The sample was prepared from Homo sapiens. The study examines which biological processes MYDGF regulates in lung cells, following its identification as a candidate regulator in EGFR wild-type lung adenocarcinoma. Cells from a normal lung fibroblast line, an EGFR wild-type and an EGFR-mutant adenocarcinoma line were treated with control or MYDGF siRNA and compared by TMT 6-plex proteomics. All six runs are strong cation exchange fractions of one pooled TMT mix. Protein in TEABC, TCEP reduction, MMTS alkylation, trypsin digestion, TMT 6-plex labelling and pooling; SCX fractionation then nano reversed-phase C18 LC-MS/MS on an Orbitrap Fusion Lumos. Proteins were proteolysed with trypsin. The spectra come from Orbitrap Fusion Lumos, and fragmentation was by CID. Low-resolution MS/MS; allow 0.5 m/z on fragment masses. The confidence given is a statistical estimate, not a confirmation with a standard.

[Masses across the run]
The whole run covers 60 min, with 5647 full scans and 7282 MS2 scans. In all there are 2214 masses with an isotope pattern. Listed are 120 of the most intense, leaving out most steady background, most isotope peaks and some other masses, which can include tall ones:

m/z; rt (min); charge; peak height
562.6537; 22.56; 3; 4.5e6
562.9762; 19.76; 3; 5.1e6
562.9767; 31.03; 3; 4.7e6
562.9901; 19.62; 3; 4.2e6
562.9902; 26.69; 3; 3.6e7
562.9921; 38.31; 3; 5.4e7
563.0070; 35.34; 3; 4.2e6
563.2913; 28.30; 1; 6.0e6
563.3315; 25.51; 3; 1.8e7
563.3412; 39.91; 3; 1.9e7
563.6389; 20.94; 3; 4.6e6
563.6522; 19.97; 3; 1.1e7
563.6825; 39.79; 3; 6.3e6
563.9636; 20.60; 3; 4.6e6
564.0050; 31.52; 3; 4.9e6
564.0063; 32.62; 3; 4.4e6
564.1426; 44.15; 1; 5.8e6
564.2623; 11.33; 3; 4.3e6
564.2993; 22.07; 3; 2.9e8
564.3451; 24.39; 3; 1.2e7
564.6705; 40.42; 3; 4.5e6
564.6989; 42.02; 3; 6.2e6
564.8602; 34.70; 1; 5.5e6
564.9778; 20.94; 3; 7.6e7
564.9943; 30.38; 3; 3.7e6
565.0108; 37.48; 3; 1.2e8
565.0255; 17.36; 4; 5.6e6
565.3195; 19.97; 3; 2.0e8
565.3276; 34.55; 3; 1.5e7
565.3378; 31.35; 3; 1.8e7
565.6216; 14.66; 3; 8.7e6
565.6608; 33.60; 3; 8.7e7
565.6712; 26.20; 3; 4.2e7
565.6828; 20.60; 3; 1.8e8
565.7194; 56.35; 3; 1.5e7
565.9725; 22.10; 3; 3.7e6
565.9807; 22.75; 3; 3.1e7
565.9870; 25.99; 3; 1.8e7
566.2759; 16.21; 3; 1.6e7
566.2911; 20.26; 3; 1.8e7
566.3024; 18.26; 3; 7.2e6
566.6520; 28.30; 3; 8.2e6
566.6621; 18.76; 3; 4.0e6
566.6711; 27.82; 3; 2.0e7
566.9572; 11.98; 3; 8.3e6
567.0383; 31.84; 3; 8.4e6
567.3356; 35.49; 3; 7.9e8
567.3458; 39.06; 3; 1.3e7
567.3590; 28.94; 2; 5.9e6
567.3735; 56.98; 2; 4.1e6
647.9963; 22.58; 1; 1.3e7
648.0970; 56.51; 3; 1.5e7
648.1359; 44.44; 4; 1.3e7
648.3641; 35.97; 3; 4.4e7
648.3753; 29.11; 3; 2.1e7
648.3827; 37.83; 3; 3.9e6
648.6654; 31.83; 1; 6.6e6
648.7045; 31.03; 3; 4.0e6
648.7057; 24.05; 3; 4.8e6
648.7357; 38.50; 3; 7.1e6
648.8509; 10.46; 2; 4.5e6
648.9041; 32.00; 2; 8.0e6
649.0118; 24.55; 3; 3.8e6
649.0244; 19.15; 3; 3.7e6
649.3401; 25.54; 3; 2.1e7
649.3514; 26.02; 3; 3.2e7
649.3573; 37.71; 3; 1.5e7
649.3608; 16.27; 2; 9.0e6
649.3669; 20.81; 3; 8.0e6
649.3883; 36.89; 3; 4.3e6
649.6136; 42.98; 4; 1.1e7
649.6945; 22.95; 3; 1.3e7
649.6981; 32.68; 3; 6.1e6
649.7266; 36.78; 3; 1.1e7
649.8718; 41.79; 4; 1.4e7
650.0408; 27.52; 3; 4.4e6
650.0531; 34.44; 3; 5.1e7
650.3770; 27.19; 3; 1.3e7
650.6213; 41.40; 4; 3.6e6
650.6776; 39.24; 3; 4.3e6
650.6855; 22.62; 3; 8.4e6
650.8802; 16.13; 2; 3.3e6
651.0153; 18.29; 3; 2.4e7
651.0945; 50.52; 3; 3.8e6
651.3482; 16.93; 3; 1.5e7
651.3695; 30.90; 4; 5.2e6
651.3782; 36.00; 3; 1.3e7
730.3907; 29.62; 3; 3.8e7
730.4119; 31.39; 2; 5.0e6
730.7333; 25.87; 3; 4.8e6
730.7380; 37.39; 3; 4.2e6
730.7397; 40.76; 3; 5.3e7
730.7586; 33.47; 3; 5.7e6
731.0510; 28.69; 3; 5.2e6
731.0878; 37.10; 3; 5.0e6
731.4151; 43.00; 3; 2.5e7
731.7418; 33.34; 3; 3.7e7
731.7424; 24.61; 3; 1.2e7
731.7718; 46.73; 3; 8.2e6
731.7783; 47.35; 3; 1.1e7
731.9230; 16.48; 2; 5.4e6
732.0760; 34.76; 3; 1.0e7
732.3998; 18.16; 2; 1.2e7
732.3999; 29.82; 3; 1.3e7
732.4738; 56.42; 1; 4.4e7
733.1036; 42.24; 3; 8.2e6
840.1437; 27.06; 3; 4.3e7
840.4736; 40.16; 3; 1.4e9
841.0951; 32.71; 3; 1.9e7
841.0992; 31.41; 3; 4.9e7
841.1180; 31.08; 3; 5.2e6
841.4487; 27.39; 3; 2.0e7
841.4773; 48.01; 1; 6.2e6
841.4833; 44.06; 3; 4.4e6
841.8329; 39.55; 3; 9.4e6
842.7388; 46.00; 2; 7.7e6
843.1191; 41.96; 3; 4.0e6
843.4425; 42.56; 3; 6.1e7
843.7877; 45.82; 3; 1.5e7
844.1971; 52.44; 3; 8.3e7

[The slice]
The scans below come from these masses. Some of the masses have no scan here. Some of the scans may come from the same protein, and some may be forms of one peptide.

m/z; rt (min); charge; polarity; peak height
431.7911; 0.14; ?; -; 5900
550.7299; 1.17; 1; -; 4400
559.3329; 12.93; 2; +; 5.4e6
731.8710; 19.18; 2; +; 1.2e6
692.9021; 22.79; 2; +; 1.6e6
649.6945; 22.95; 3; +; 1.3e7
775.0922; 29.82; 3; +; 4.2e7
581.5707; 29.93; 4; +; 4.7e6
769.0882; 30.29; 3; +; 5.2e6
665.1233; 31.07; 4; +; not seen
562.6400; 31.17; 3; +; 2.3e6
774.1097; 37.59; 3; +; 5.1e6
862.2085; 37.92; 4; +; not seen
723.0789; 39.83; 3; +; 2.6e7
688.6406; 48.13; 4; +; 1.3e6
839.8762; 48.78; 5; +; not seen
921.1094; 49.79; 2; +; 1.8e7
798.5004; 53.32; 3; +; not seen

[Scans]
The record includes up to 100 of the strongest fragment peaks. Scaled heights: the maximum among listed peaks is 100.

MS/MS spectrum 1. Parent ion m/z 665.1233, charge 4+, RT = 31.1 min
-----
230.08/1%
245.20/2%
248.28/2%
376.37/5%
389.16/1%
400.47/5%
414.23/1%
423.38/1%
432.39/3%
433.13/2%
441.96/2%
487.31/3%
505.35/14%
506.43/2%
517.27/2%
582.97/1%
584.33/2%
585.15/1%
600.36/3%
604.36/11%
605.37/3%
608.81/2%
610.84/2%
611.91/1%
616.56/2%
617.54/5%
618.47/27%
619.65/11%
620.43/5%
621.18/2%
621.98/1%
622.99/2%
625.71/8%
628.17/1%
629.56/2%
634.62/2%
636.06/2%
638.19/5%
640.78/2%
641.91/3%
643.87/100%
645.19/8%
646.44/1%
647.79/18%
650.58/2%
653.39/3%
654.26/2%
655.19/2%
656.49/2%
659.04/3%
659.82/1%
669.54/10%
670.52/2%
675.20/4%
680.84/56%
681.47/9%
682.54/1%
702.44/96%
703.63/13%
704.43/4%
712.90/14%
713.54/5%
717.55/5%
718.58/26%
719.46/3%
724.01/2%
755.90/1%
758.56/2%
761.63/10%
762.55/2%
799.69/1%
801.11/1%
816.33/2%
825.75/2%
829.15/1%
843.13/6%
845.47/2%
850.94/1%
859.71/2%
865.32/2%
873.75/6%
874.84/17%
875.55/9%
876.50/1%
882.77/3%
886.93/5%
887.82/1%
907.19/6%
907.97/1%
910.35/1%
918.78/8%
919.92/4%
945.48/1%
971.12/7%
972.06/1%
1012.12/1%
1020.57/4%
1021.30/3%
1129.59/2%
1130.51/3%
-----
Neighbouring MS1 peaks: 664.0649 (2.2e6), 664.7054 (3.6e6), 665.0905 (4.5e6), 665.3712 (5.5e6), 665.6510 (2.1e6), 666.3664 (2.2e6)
Annotated peaks: y1 +K(+229.16) at 376.37, y2 +E at 505.35, y3 +I at 618.47, y5 +QV at 845.47, b2 +(+229.16)-LG at 400.47, b6 at 882.77, b11 2+ at 669.54, b12 2+ +S at 712.90, b13 2+ +P at 761.63, b14 2+ +Y at 843.13, b15 2+ +Q at 907.19, b16 2+ +Q at 971.12, b17 2+ +V at 1020.57, y2 isotope at 506.43, y3 isotope at 619.65
Peptide call: (+229.16)-LGHVVM(+15.99)GNNAVSPYQQVIEK(+229.16) - very strong

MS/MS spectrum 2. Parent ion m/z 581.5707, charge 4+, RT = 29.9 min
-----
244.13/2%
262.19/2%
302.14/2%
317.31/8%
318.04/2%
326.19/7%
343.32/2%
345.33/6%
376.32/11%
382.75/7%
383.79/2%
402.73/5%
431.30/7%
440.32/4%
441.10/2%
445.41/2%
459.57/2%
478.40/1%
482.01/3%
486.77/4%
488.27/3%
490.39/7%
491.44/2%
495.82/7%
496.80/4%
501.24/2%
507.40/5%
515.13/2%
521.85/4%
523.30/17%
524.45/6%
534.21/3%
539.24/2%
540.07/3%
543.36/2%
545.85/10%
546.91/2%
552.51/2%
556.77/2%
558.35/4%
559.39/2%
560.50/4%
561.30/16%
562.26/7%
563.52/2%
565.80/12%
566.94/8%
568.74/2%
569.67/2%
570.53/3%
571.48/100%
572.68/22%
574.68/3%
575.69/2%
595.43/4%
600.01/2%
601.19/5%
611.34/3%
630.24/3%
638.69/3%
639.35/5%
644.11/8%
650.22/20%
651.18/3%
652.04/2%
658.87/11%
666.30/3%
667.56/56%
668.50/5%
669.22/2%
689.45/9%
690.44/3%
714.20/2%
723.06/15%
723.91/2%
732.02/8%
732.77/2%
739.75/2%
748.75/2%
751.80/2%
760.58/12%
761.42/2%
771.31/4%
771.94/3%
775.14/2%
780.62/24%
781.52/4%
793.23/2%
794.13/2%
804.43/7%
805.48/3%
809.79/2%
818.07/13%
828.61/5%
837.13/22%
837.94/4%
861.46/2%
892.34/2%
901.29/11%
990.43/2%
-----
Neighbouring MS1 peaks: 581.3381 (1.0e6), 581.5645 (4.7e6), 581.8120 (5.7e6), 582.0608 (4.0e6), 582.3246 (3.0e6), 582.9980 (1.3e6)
Annotated peaks: y1 +K(+229.16) at 376.32, y2 +M(+15.99) at 523.30, y9 2+ at 667.56, y10 2+ +E at 732.02, y11 2+ +G at 760.58, y12 2+ +D at 818.07, y12 3+ at 545.85, b2 +(+229.16)-IF at 490.39, b3 +A at 561.30, b4 +Q at 689.45, b5 +D at 804.43, b12 2+ at 780.62, b13 2+ +I at 837.13, b14 2+ +Q at 901.29, b11 2+ or y10-H2O 2+ at 723.06, b2 isotope at 491.44, b3 isotope at 562.26, b4 isotope at 690.44, b5 isotope at 805.48
Peptide call: (+229.16)-IFAQDGEGQRIDIQM(+15.99)K(+229.16) - very strong

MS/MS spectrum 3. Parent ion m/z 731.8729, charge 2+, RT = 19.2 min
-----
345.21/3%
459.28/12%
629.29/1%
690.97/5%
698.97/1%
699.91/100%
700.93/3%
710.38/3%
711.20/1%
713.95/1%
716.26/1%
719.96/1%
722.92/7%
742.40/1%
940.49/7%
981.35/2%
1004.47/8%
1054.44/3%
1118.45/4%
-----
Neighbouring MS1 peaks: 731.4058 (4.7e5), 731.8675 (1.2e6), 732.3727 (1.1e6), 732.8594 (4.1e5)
Annotated peaks: y4 at 459.28, y9 at 1118.45, b1 +(+229.16)-D at 345.21, b3 +HF at 629.29, b4 +L at 742.40, b6 +M(+15.99)D at 1004.47, prec-H2O 2+ at 722.92
Peptide call: (+229.16)-DHFLM(+15.99)DGQVR - very strong

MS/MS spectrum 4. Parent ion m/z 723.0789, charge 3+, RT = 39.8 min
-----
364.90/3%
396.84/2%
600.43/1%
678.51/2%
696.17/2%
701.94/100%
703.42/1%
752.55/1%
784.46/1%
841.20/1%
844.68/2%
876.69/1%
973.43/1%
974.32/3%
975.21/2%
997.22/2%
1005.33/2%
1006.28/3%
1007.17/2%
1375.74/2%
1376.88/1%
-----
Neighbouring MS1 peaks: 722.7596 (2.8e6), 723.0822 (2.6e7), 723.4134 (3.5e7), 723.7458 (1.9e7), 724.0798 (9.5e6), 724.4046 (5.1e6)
Annotated peaks: y4 2+ at 396.84, b10 at 1375.74, b10 isotope at 1376.88
Peptide call: (+229.16)-WAIAQLNYADM(+15.99)LK(+229.16)R - strong

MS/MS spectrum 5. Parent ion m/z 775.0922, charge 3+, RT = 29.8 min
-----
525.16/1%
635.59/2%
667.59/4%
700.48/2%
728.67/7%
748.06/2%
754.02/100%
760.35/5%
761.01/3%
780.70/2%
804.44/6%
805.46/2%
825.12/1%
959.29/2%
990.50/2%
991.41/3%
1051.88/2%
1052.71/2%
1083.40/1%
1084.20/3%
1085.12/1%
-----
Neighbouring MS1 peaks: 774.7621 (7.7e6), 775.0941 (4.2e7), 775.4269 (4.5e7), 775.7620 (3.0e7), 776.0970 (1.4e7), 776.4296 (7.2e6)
The same neutral mass as scan 2, in a different charge state and at about the same time. The peaks in common include that scan's b5, y9 2+ and y11 2+.
Annotated peaks: y9 2+ at 667.59, y11 2+ +GE at 760.35, b5 at 804.44, b7 +GE at 990.50, b5 isotope at 805.46
Peptide call: (+229.16)-IFAQDGEGQRIDIQM(+15.99)K(+229.16) - strong

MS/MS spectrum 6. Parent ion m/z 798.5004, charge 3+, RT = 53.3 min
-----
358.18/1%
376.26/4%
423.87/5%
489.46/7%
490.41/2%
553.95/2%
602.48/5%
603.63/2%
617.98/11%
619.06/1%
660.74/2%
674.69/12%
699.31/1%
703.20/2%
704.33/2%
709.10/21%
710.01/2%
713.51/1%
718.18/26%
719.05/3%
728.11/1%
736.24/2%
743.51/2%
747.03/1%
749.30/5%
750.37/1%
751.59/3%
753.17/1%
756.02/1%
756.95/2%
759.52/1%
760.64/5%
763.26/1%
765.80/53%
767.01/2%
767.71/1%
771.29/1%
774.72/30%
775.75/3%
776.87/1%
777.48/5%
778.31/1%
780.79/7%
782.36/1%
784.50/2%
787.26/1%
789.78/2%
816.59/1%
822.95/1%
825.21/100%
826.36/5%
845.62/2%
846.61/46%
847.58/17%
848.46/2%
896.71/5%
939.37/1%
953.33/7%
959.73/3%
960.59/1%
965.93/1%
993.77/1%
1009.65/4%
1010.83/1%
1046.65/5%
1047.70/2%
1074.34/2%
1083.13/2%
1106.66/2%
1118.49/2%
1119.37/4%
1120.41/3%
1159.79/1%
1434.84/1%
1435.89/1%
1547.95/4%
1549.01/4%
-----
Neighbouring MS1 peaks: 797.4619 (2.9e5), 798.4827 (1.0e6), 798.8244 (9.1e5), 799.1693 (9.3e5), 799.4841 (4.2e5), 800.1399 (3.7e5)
Annotated peaks: y1 +K(+229.16) at 376.26, y2 +L at 489.46, y3 +L at 602.48, y5 +PF at 846.61, y5 2+ at 423.87, y6 +I at 959.73, y7 +S at 1046.65, b7 2+ at 553.95, b8 2+ +Q at 617.98, b9 2+ +I at 674.69, b10 2+ +S at 718.18, b11 +I at 1547.95, b11 2+ at 774.72, b13 2+ +PF at 896.71, b14 2+ +L at 953.33, b10-H2O 2+ at 709.10, b11-H2O 2+ at 765.80, y2 isotope at 490.41, y3 isotope at 603.63, y5 isotope at 847.58, y6 isotope at 960.59, y7 isotope at 1047.70, b11 isotope at 1549.01
Peptide call: (+229.16)-FFREALLQISIPFLLK(+229.16) - very strong

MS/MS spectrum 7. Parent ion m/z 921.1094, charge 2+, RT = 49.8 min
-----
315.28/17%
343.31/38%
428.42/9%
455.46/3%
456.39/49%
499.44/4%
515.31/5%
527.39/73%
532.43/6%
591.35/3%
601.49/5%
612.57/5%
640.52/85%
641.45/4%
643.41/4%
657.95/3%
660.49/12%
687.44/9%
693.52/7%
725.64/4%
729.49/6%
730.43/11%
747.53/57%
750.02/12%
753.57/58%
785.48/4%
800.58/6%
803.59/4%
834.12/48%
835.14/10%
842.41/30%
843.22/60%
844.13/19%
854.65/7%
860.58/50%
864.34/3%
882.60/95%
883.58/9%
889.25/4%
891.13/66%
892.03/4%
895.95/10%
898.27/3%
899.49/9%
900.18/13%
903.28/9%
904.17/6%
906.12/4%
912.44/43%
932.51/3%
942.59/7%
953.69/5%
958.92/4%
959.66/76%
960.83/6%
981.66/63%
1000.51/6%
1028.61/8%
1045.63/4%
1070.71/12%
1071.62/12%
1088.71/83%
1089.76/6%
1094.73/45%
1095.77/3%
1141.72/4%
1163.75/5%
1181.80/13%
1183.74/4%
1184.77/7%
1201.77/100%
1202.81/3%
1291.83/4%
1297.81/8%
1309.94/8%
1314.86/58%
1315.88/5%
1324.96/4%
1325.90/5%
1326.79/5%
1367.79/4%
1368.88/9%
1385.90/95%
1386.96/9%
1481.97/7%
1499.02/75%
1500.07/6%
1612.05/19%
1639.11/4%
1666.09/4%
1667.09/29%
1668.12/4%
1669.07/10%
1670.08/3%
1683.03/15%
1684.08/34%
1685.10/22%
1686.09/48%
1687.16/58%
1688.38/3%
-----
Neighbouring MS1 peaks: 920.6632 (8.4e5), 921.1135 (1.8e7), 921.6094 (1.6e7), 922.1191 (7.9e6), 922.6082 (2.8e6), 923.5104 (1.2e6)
Annotated peaks: y2 +K(+229.16)R at 532.43, y3 +Q at 660.49, y4 +S at 747.53, y5 +L at 860.58, y6 +V at 959.66, y7 +E at 1088.71, y8 +L at 1201.77, y8 2+ at 601.49, y9 +L at 1314.86, y9 2+ at 657.95, y10 +A at 1385.90, y10 2+ at 693.52, y11 +I at 1499.02, y11 2+ at 750.02, b1 +(+229.16)-L at 343.31, b2 +I at 456.39, b3 +A at 527.39, b4 +L at 640.52, b5 +L at 753.57, b6 +E at 882.60, b7 +V at 981.66, b8 +L at 1094.73, b9 +S at 1181.80, b10 +Q at 1309.94, b11 +K(+229.16) at 1667.09, b11 2+ at 834.12, y2-NH3 at 515.31, y3-NH3 at 643.41, y4-H2O at 729.49, y4-NH3 at 730.43, y6-NH3 at 942.59, y7-H2O at 1070.71, y8-H2O at 1183.74, y8-NH3 at 1184.77, y9-NH3 at 1297.81, y10-NH3 at 1368.88, y11-NH3 at 1481.97, b9-H2O at 1163.75, b10-H2O at 1291.83, a1 at 315.28, a2 at 428.42, a3 at 499.44, a4 at 612.57, a5 at 725.64, a6 at 854.65, a7 at 953.69, a11 at 1639.11, prec-H2O 2+ at 912.44, b4 isotope at 641.45, b6 isotope at 883.58, y6 isotope at 960.83, y7 isotope at 1089.76, b8 isotope at 1095.77, y8 isotope at 1202.81, y9 isotope at 1315.88, y10 isotope at 1386.96, y11 isotope at 1500.07, b11 isotope at 1668.12
Peptide call: (+229.16)-LIALLEVLSQK(+229.16)R - very strong

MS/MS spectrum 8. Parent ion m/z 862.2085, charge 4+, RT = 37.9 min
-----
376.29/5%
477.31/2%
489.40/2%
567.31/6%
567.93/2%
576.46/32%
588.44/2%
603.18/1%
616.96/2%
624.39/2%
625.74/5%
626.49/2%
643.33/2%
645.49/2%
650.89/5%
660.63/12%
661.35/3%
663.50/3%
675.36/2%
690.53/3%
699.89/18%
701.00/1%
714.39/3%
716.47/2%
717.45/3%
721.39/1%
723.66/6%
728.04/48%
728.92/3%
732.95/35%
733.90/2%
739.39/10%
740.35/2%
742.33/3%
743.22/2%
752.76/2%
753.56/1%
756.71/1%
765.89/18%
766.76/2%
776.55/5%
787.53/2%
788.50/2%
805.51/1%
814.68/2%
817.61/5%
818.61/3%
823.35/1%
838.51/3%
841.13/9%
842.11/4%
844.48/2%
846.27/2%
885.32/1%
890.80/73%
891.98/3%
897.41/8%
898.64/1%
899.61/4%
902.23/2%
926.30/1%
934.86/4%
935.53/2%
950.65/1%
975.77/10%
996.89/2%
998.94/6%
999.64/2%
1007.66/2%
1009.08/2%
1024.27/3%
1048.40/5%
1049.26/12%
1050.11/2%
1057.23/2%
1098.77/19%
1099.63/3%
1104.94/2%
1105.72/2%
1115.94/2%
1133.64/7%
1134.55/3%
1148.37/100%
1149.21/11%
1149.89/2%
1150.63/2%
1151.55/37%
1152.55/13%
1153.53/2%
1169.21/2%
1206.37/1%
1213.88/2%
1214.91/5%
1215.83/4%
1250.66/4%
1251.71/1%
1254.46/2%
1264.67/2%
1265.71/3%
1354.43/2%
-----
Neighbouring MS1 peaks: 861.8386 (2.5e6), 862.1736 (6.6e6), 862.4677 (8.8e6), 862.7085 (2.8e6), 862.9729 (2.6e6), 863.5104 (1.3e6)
Annotated peaks: y1 +K(+229.16) at 376.29, y2 +T at 477.31, y3 +M(+15.99) at 624.39, y4 +D at 739.39, y5 +V at 838.51, y8 +PDT at 1151.55, y8 2+ at 576.46, y9 +V at 1250.66, b13 2+ at 975.77, b14 2+ +F at 1049.26, b15 2+ +V at 1098.77, b16 2+ +V at 1148.37, b20 2+ at 1354.43, y8-H2O at 1133.64, y4 isotope at 740.35, y8 isotope at 1152.55, y9 isotope at 1251.71
Peptide call: (+229.16)-DIM(+31.99)SIYK(+229.16)EPPPGMFVVPDTVDM(+15.99)TK(+229.16) - weak; else (+229.16)-DIMSIYK(+229.16)EPPPGM(+31.99)FVVPDTVDM(+15.99)TK(+229.16) - very weak
The fragments leave the site open.

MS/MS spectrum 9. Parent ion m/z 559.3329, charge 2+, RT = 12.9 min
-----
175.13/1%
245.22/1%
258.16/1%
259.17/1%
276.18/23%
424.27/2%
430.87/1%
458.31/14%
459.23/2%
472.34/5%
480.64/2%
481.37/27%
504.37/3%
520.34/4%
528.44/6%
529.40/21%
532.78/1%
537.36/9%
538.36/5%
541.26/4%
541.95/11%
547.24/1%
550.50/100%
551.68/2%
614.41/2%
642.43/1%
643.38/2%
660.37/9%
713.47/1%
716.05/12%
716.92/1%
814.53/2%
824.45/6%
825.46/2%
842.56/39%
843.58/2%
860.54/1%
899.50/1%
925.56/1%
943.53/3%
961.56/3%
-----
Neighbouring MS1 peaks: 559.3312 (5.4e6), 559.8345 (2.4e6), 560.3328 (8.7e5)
Annotated peaks: y1 +R at 175.13, y2 +T at 276.18, y4 +VE at 504.37, y5 +R at 660.37, b2 +(+229.16)-ID at 458.31, b4 +RV at 713.47, b5 +E at 842.56, b6 +T at 943.53, b6 2+ at 472.34, y5-NH3 at 643.38, b5-H2O at 824.45, prec-H2O 2+ at 550.50, b2 isotope at 459.23, b5 isotope at 843.58
Peptide call: (+229.16)-IDRVETR - very strong

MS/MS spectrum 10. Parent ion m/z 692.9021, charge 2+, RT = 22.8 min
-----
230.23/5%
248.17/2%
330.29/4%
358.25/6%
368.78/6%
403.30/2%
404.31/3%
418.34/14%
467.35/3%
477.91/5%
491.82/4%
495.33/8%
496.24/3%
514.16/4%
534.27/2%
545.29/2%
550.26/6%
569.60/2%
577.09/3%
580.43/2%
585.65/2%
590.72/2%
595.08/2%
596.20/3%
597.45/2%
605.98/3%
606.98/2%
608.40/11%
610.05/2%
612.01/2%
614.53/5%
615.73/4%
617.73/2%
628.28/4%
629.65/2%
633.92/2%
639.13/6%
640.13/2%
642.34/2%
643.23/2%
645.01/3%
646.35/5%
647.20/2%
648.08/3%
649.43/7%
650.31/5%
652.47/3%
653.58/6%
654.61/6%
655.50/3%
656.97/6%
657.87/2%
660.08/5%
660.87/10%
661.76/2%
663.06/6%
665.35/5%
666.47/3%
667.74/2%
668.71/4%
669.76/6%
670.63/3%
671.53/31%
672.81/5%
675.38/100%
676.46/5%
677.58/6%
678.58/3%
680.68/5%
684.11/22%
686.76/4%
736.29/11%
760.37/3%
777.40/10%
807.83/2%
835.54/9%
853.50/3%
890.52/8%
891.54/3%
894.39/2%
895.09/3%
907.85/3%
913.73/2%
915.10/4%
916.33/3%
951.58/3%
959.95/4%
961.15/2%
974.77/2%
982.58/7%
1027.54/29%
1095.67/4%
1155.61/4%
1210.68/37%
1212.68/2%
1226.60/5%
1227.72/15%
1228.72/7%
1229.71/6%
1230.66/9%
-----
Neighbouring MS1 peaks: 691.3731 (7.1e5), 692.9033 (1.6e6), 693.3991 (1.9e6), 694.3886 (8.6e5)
Annotated peaks: y3 +IDR at 403.30, y4 +F at 550.26, y5 +V at 649.43, y6 +Q at 777.40, y7 +I at 890.52, y8 +H at 1027.54, b1 +(+229.16)-Q at 358.25, b2 +H at 495.33, b3 +I at 608.40, b4 +Q at 736.29, b5 +V at 835.54, b5 2+ at 418.34, b6 +F at 982.58, b7 +I at 1095.67, b8 +D at 1210.68, y6-NH3 at 760.37, a1 at 330.29, a2 at 467.35, a3 at 580.43, prec-H2O 2+ at 684.11, b2 isotope at 496.24, y7 isotope at 891.54
Peptide call: (+229.16)-QHIQVFIDR - very strong

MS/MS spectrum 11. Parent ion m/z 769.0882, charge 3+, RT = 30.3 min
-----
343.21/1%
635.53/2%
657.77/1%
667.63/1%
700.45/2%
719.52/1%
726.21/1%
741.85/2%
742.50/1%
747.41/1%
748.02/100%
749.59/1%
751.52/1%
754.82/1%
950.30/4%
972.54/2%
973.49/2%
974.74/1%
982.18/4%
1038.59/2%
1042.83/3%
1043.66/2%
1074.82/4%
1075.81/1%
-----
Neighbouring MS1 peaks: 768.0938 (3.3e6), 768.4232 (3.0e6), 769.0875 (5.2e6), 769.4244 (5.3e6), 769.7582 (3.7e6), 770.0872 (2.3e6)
Annotated peaks: y15 2+ at 982.18
Peptide call: (+229.16)-IFAQDGE(-18.01)GQRIDIQM(+15.99)K(+229.16) - very weak; else (+229.16)-IFAQDGEGQRID(-18.01)IQM(+15.99)K(+229.16) - very weak; else (+229.16)-IFAQD(-18.01)GEGQRIDIQM(+15.99)K(+229.16) - very weak
The fragments leave the site open.

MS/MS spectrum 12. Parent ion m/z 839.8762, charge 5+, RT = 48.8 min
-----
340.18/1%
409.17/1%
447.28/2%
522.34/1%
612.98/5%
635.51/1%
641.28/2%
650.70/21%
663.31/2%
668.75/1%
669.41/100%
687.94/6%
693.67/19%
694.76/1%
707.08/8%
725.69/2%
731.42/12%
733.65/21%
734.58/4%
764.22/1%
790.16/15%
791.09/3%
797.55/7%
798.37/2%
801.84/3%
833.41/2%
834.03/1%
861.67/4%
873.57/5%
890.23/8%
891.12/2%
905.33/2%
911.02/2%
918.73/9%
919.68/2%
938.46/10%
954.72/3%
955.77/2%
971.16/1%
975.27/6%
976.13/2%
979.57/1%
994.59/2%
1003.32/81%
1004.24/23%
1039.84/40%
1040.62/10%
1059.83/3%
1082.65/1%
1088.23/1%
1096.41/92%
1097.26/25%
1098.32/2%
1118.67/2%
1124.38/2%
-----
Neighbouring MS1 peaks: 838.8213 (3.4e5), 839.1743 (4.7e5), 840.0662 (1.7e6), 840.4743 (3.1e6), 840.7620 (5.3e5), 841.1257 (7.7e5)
Annotated peaks: y2 +AK(+229.16) at 447.28, y12 2+ at 790.16, y14 2+ +IS at 890.23, y15 2+ +E at 954.72, y16 2+ +P at 1003.32, y16 3+ at 669.41, y17 2+ +I at 1059.83, y17 3+ at 707.08, y18 2+ +E at 1124.38, y22 3+ at 911.02, b12 2+ at 797.55, b13 2+ +Q at 861.67, b14 2+ +N at 918.73, b15 2+ +I at 975.27, b16 2+ +E at 1039.84, b17 2+ +I at 1096.41, b11 2+ or y11 2+ at 733.65
Peptide call: (+229.16)-IAELEM(+15.99)GLLHLQQNIEIPEISLPIHPM(+15.99)ITNVAK(+229.16) - strong

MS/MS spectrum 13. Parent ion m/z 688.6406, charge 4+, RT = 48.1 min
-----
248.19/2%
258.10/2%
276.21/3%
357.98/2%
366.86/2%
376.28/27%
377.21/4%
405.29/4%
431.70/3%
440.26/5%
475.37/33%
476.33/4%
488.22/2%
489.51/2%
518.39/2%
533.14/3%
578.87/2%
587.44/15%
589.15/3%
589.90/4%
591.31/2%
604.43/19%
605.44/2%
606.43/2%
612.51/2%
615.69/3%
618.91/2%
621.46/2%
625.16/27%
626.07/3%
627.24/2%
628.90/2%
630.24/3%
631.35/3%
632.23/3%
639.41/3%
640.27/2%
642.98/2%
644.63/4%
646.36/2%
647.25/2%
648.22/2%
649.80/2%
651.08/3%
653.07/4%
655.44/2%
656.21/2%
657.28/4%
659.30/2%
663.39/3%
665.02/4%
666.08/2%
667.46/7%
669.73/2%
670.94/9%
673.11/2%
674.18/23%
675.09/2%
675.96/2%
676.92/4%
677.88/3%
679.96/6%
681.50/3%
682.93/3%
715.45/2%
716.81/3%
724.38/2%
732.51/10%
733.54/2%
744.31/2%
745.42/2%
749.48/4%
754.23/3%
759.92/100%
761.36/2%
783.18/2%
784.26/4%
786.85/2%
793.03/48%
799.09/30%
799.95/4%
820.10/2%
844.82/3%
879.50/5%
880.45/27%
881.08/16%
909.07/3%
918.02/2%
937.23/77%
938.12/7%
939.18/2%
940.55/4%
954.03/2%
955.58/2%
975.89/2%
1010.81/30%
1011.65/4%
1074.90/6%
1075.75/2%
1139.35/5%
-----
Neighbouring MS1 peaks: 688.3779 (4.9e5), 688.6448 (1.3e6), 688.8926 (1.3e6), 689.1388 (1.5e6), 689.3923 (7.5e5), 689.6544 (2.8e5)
Annotated peaks: y1 +K(+229.16) at 376.28, y2 +V at 475.37, y3 +E at 604.43, y4 +Q at 732.51, y5 +F at 879.50, y13 2+ at 940.55, b8 2+ at 675.96, b9 2+ +F at 749.48, b10 2+ +V at 799.09, b11 2+ +Y at 880.45, b12 2+ +I at 937.23, b13 2+ +F at 1010.81, y3-NH3 at 587.44, y4-NH3 at 715.45, y1 isotope at 377.21, y2 isotope at 476.33, y3 isotope at 605.44, y4 isotope at 733.54
Peptide call: (+229.16)-DGK(+229.16)ISFDEFVYIFQEVK(+229.16) - very strong

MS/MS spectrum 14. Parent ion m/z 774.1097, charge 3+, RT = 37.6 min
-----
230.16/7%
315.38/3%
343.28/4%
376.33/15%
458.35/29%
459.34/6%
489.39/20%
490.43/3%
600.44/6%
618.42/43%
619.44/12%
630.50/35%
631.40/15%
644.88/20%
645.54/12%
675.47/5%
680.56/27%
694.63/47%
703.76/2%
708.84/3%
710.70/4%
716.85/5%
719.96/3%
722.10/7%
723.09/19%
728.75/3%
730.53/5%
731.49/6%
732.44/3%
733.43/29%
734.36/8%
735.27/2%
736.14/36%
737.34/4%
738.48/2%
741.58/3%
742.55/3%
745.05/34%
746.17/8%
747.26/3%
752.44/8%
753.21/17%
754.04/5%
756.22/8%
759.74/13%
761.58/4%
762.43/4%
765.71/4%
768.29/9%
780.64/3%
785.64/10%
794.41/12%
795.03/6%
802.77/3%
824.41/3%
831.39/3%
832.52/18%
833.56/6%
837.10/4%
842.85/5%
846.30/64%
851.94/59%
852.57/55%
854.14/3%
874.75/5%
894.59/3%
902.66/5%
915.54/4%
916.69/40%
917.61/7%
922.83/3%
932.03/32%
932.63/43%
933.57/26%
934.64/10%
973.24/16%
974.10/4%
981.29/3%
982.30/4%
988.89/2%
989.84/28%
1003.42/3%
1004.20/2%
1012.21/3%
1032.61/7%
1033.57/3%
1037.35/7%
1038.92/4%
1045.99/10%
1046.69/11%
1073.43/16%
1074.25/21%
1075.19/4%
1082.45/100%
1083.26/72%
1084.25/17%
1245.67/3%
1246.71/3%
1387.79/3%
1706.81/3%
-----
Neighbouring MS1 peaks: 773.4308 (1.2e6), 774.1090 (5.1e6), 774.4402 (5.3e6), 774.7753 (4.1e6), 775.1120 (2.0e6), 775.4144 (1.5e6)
Annotated peaks: y1 +K(+229.16) at 376.33, y2 +L at 489.39, y3 +E at 618.42, y4 +D at 733.43, y5 +V at 832.52, y6 +T at 933.57, y7 +V at 1032.61, y11 2+ at 846.30, y13 2+ +GD at 932.03, y14 2+ +D at 989.84, b1 +(+229.16)-I at 343.28, b2 +D at 458.35, b4 +GD at 630.50, b8 2+ at 644.88, b9 +V at 1387.79, b9 2+ at 694.63, b10 2+ +T at 745.05, b11 2+ +V at 794.41, b12 2+ +D at 851.94, b13 2+ +E at 916.69, b14 2+ +L at 973.24, y3-H2O at 600.44, y6-H2O at 915.54, b10-H2O 2+ at 736.14, b11-H2O 2+ at 785.64, a1 at 315.38, prec-H2O 3+ at 768.29, b2 isotope at 459.34, y2 isotope at 490.43, y3 isotope at 619.44, b4 isotope at 631.40, y4 isotope at 734.36, y5 isotope at 833.56, y6 isotope at 934.64, y7 isotope at 1033.57
Peptide call: (+229.16)-IDGDK(+229.16)D(-18.01)GFVTVDELK(+229.16) - strong

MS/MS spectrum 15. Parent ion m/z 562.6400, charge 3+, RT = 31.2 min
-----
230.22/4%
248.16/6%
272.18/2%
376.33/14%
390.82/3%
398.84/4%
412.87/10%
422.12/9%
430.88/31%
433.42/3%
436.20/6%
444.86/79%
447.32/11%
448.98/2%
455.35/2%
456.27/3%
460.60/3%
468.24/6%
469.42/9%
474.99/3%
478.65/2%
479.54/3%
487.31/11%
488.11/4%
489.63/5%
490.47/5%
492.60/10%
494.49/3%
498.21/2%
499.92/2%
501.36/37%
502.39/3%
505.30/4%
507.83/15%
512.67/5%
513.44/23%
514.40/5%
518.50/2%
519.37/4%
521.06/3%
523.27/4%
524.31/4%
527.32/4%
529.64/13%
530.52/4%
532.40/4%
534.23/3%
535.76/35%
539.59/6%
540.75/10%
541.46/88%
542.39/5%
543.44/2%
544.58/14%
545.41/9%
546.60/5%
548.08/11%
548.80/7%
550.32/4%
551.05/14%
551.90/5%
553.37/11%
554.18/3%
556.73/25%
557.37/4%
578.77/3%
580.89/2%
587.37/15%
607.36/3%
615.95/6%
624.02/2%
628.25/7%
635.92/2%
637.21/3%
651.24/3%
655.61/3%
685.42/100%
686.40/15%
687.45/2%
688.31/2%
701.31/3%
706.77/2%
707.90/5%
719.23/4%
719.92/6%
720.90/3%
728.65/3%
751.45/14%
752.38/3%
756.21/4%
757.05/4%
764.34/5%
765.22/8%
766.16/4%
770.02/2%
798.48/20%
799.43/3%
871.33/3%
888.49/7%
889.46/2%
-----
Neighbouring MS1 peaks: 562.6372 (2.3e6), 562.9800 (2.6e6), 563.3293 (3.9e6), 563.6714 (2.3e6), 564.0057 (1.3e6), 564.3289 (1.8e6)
Annotated peaks: y2 +PR at 272.18, y4 +AL at 456.27, y5 +G at 513.44, y7 +GD at 685.42, y8 +I at 798.48, b4 at 751.45, b5 +H at 888.49, b5 2+ at 444.86, b6 2+ +I at 501.36, b7 2+ +G at 529.64, b8 2+ +D at 587.37, b6-H2O 2+ at 492.60, prec-H2O 3+ at 556.73, y5 isotope at 514.40, y7 isotope at 686.40, b4 isotope at 752.38, y8 isotope at 799.43, b5 isotope at 889.46
Peptide call: (+229.16)-M(+15.99)LFNHIGDGALPR - very strong

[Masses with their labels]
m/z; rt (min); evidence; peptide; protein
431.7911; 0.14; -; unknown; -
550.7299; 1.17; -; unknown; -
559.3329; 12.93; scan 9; (+229.16)-IDRVETR; DYNC1H1
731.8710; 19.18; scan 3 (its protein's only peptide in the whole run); (+229.16)-DHFLM(+15.99)DGQVR; SEMA4B (rests on one peptide)
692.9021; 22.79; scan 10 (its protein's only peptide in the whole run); (+229.16)-QHIQVFIDR; ABCF3 (rests on one peptide)
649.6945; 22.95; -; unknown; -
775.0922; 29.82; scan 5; (+229.16)-IFAQDGEGQRIDIQM(+15.99)K(+229.16); FLNB
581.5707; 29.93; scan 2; (+229.16)-IFAQDGEGQRIDIQM(+15.99)K(+229.16); FLNB
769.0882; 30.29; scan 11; (+229.16)-IFAQDGE(-18.01)GQRIDIQM(+15.99)K(+229.16) (only a guess); FLNB, if the peptide is right
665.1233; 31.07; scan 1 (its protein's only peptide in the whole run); (+229.16)-LGHVVM(+15.99)GNNAVSPYQQVIEK(+229.16); EIF3E (rests on one peptide)
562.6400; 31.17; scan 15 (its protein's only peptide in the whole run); (+229.16)-M(+15.99)LFNHIGDGALPR; DOCK4 (rests on one peptide)
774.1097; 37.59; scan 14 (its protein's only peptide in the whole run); (+229.16)-IDGDK(+229.16)D(-18.01)GFVTVDELK(+229.16); CALU (rests on one peptide)
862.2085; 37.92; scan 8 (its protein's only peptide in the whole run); (+229.16)-DIM(+31.99)SIYK(+229.16)EPPPGMFVVPDTVDM(+15.99)TK(+229.16) (site uncertain); UBE2Z (rests on one peptide)
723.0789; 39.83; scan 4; (+229.16)-WAIAQLNYADM(+15.99)LK(+229.16)R; DYNC1H1
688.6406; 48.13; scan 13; (+229.16)-DGK(+229.16)ISFDEFVYIFQEVK(+229.16); PLS3
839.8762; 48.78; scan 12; (+229.16)-IAELEM(+15.99)GLLHLQQNIEIPEISLPIHPM(+15.99)ITNVAK(+229.16); DYNC1H1
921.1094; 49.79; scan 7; (+229.16)-LIALLEVLSQK(+229.16)R; FLNB (or a close relative)
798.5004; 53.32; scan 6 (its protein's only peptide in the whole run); (+229.16)-FFREALLQISIPFLLK(+229.16); NIBAN2 (rests on one peptide)

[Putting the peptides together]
- Scans 2, 5 and 7: 2 peptides of Filamin-B (FLNB, O75369). These scans cover residues 50-61 and 682-697 of its 2602 residues. 1 of the peptides could also come from a close relative. Scan 11 may belong here too.
- Scans 4, 9 and 12: 3 peptides of Cytoplasmic dynein 1 heavy chain 1 (DYNC1H1, Q14204). These scans cover residues 186-218, 557-563 and 3395-3408 of its 4646 residues.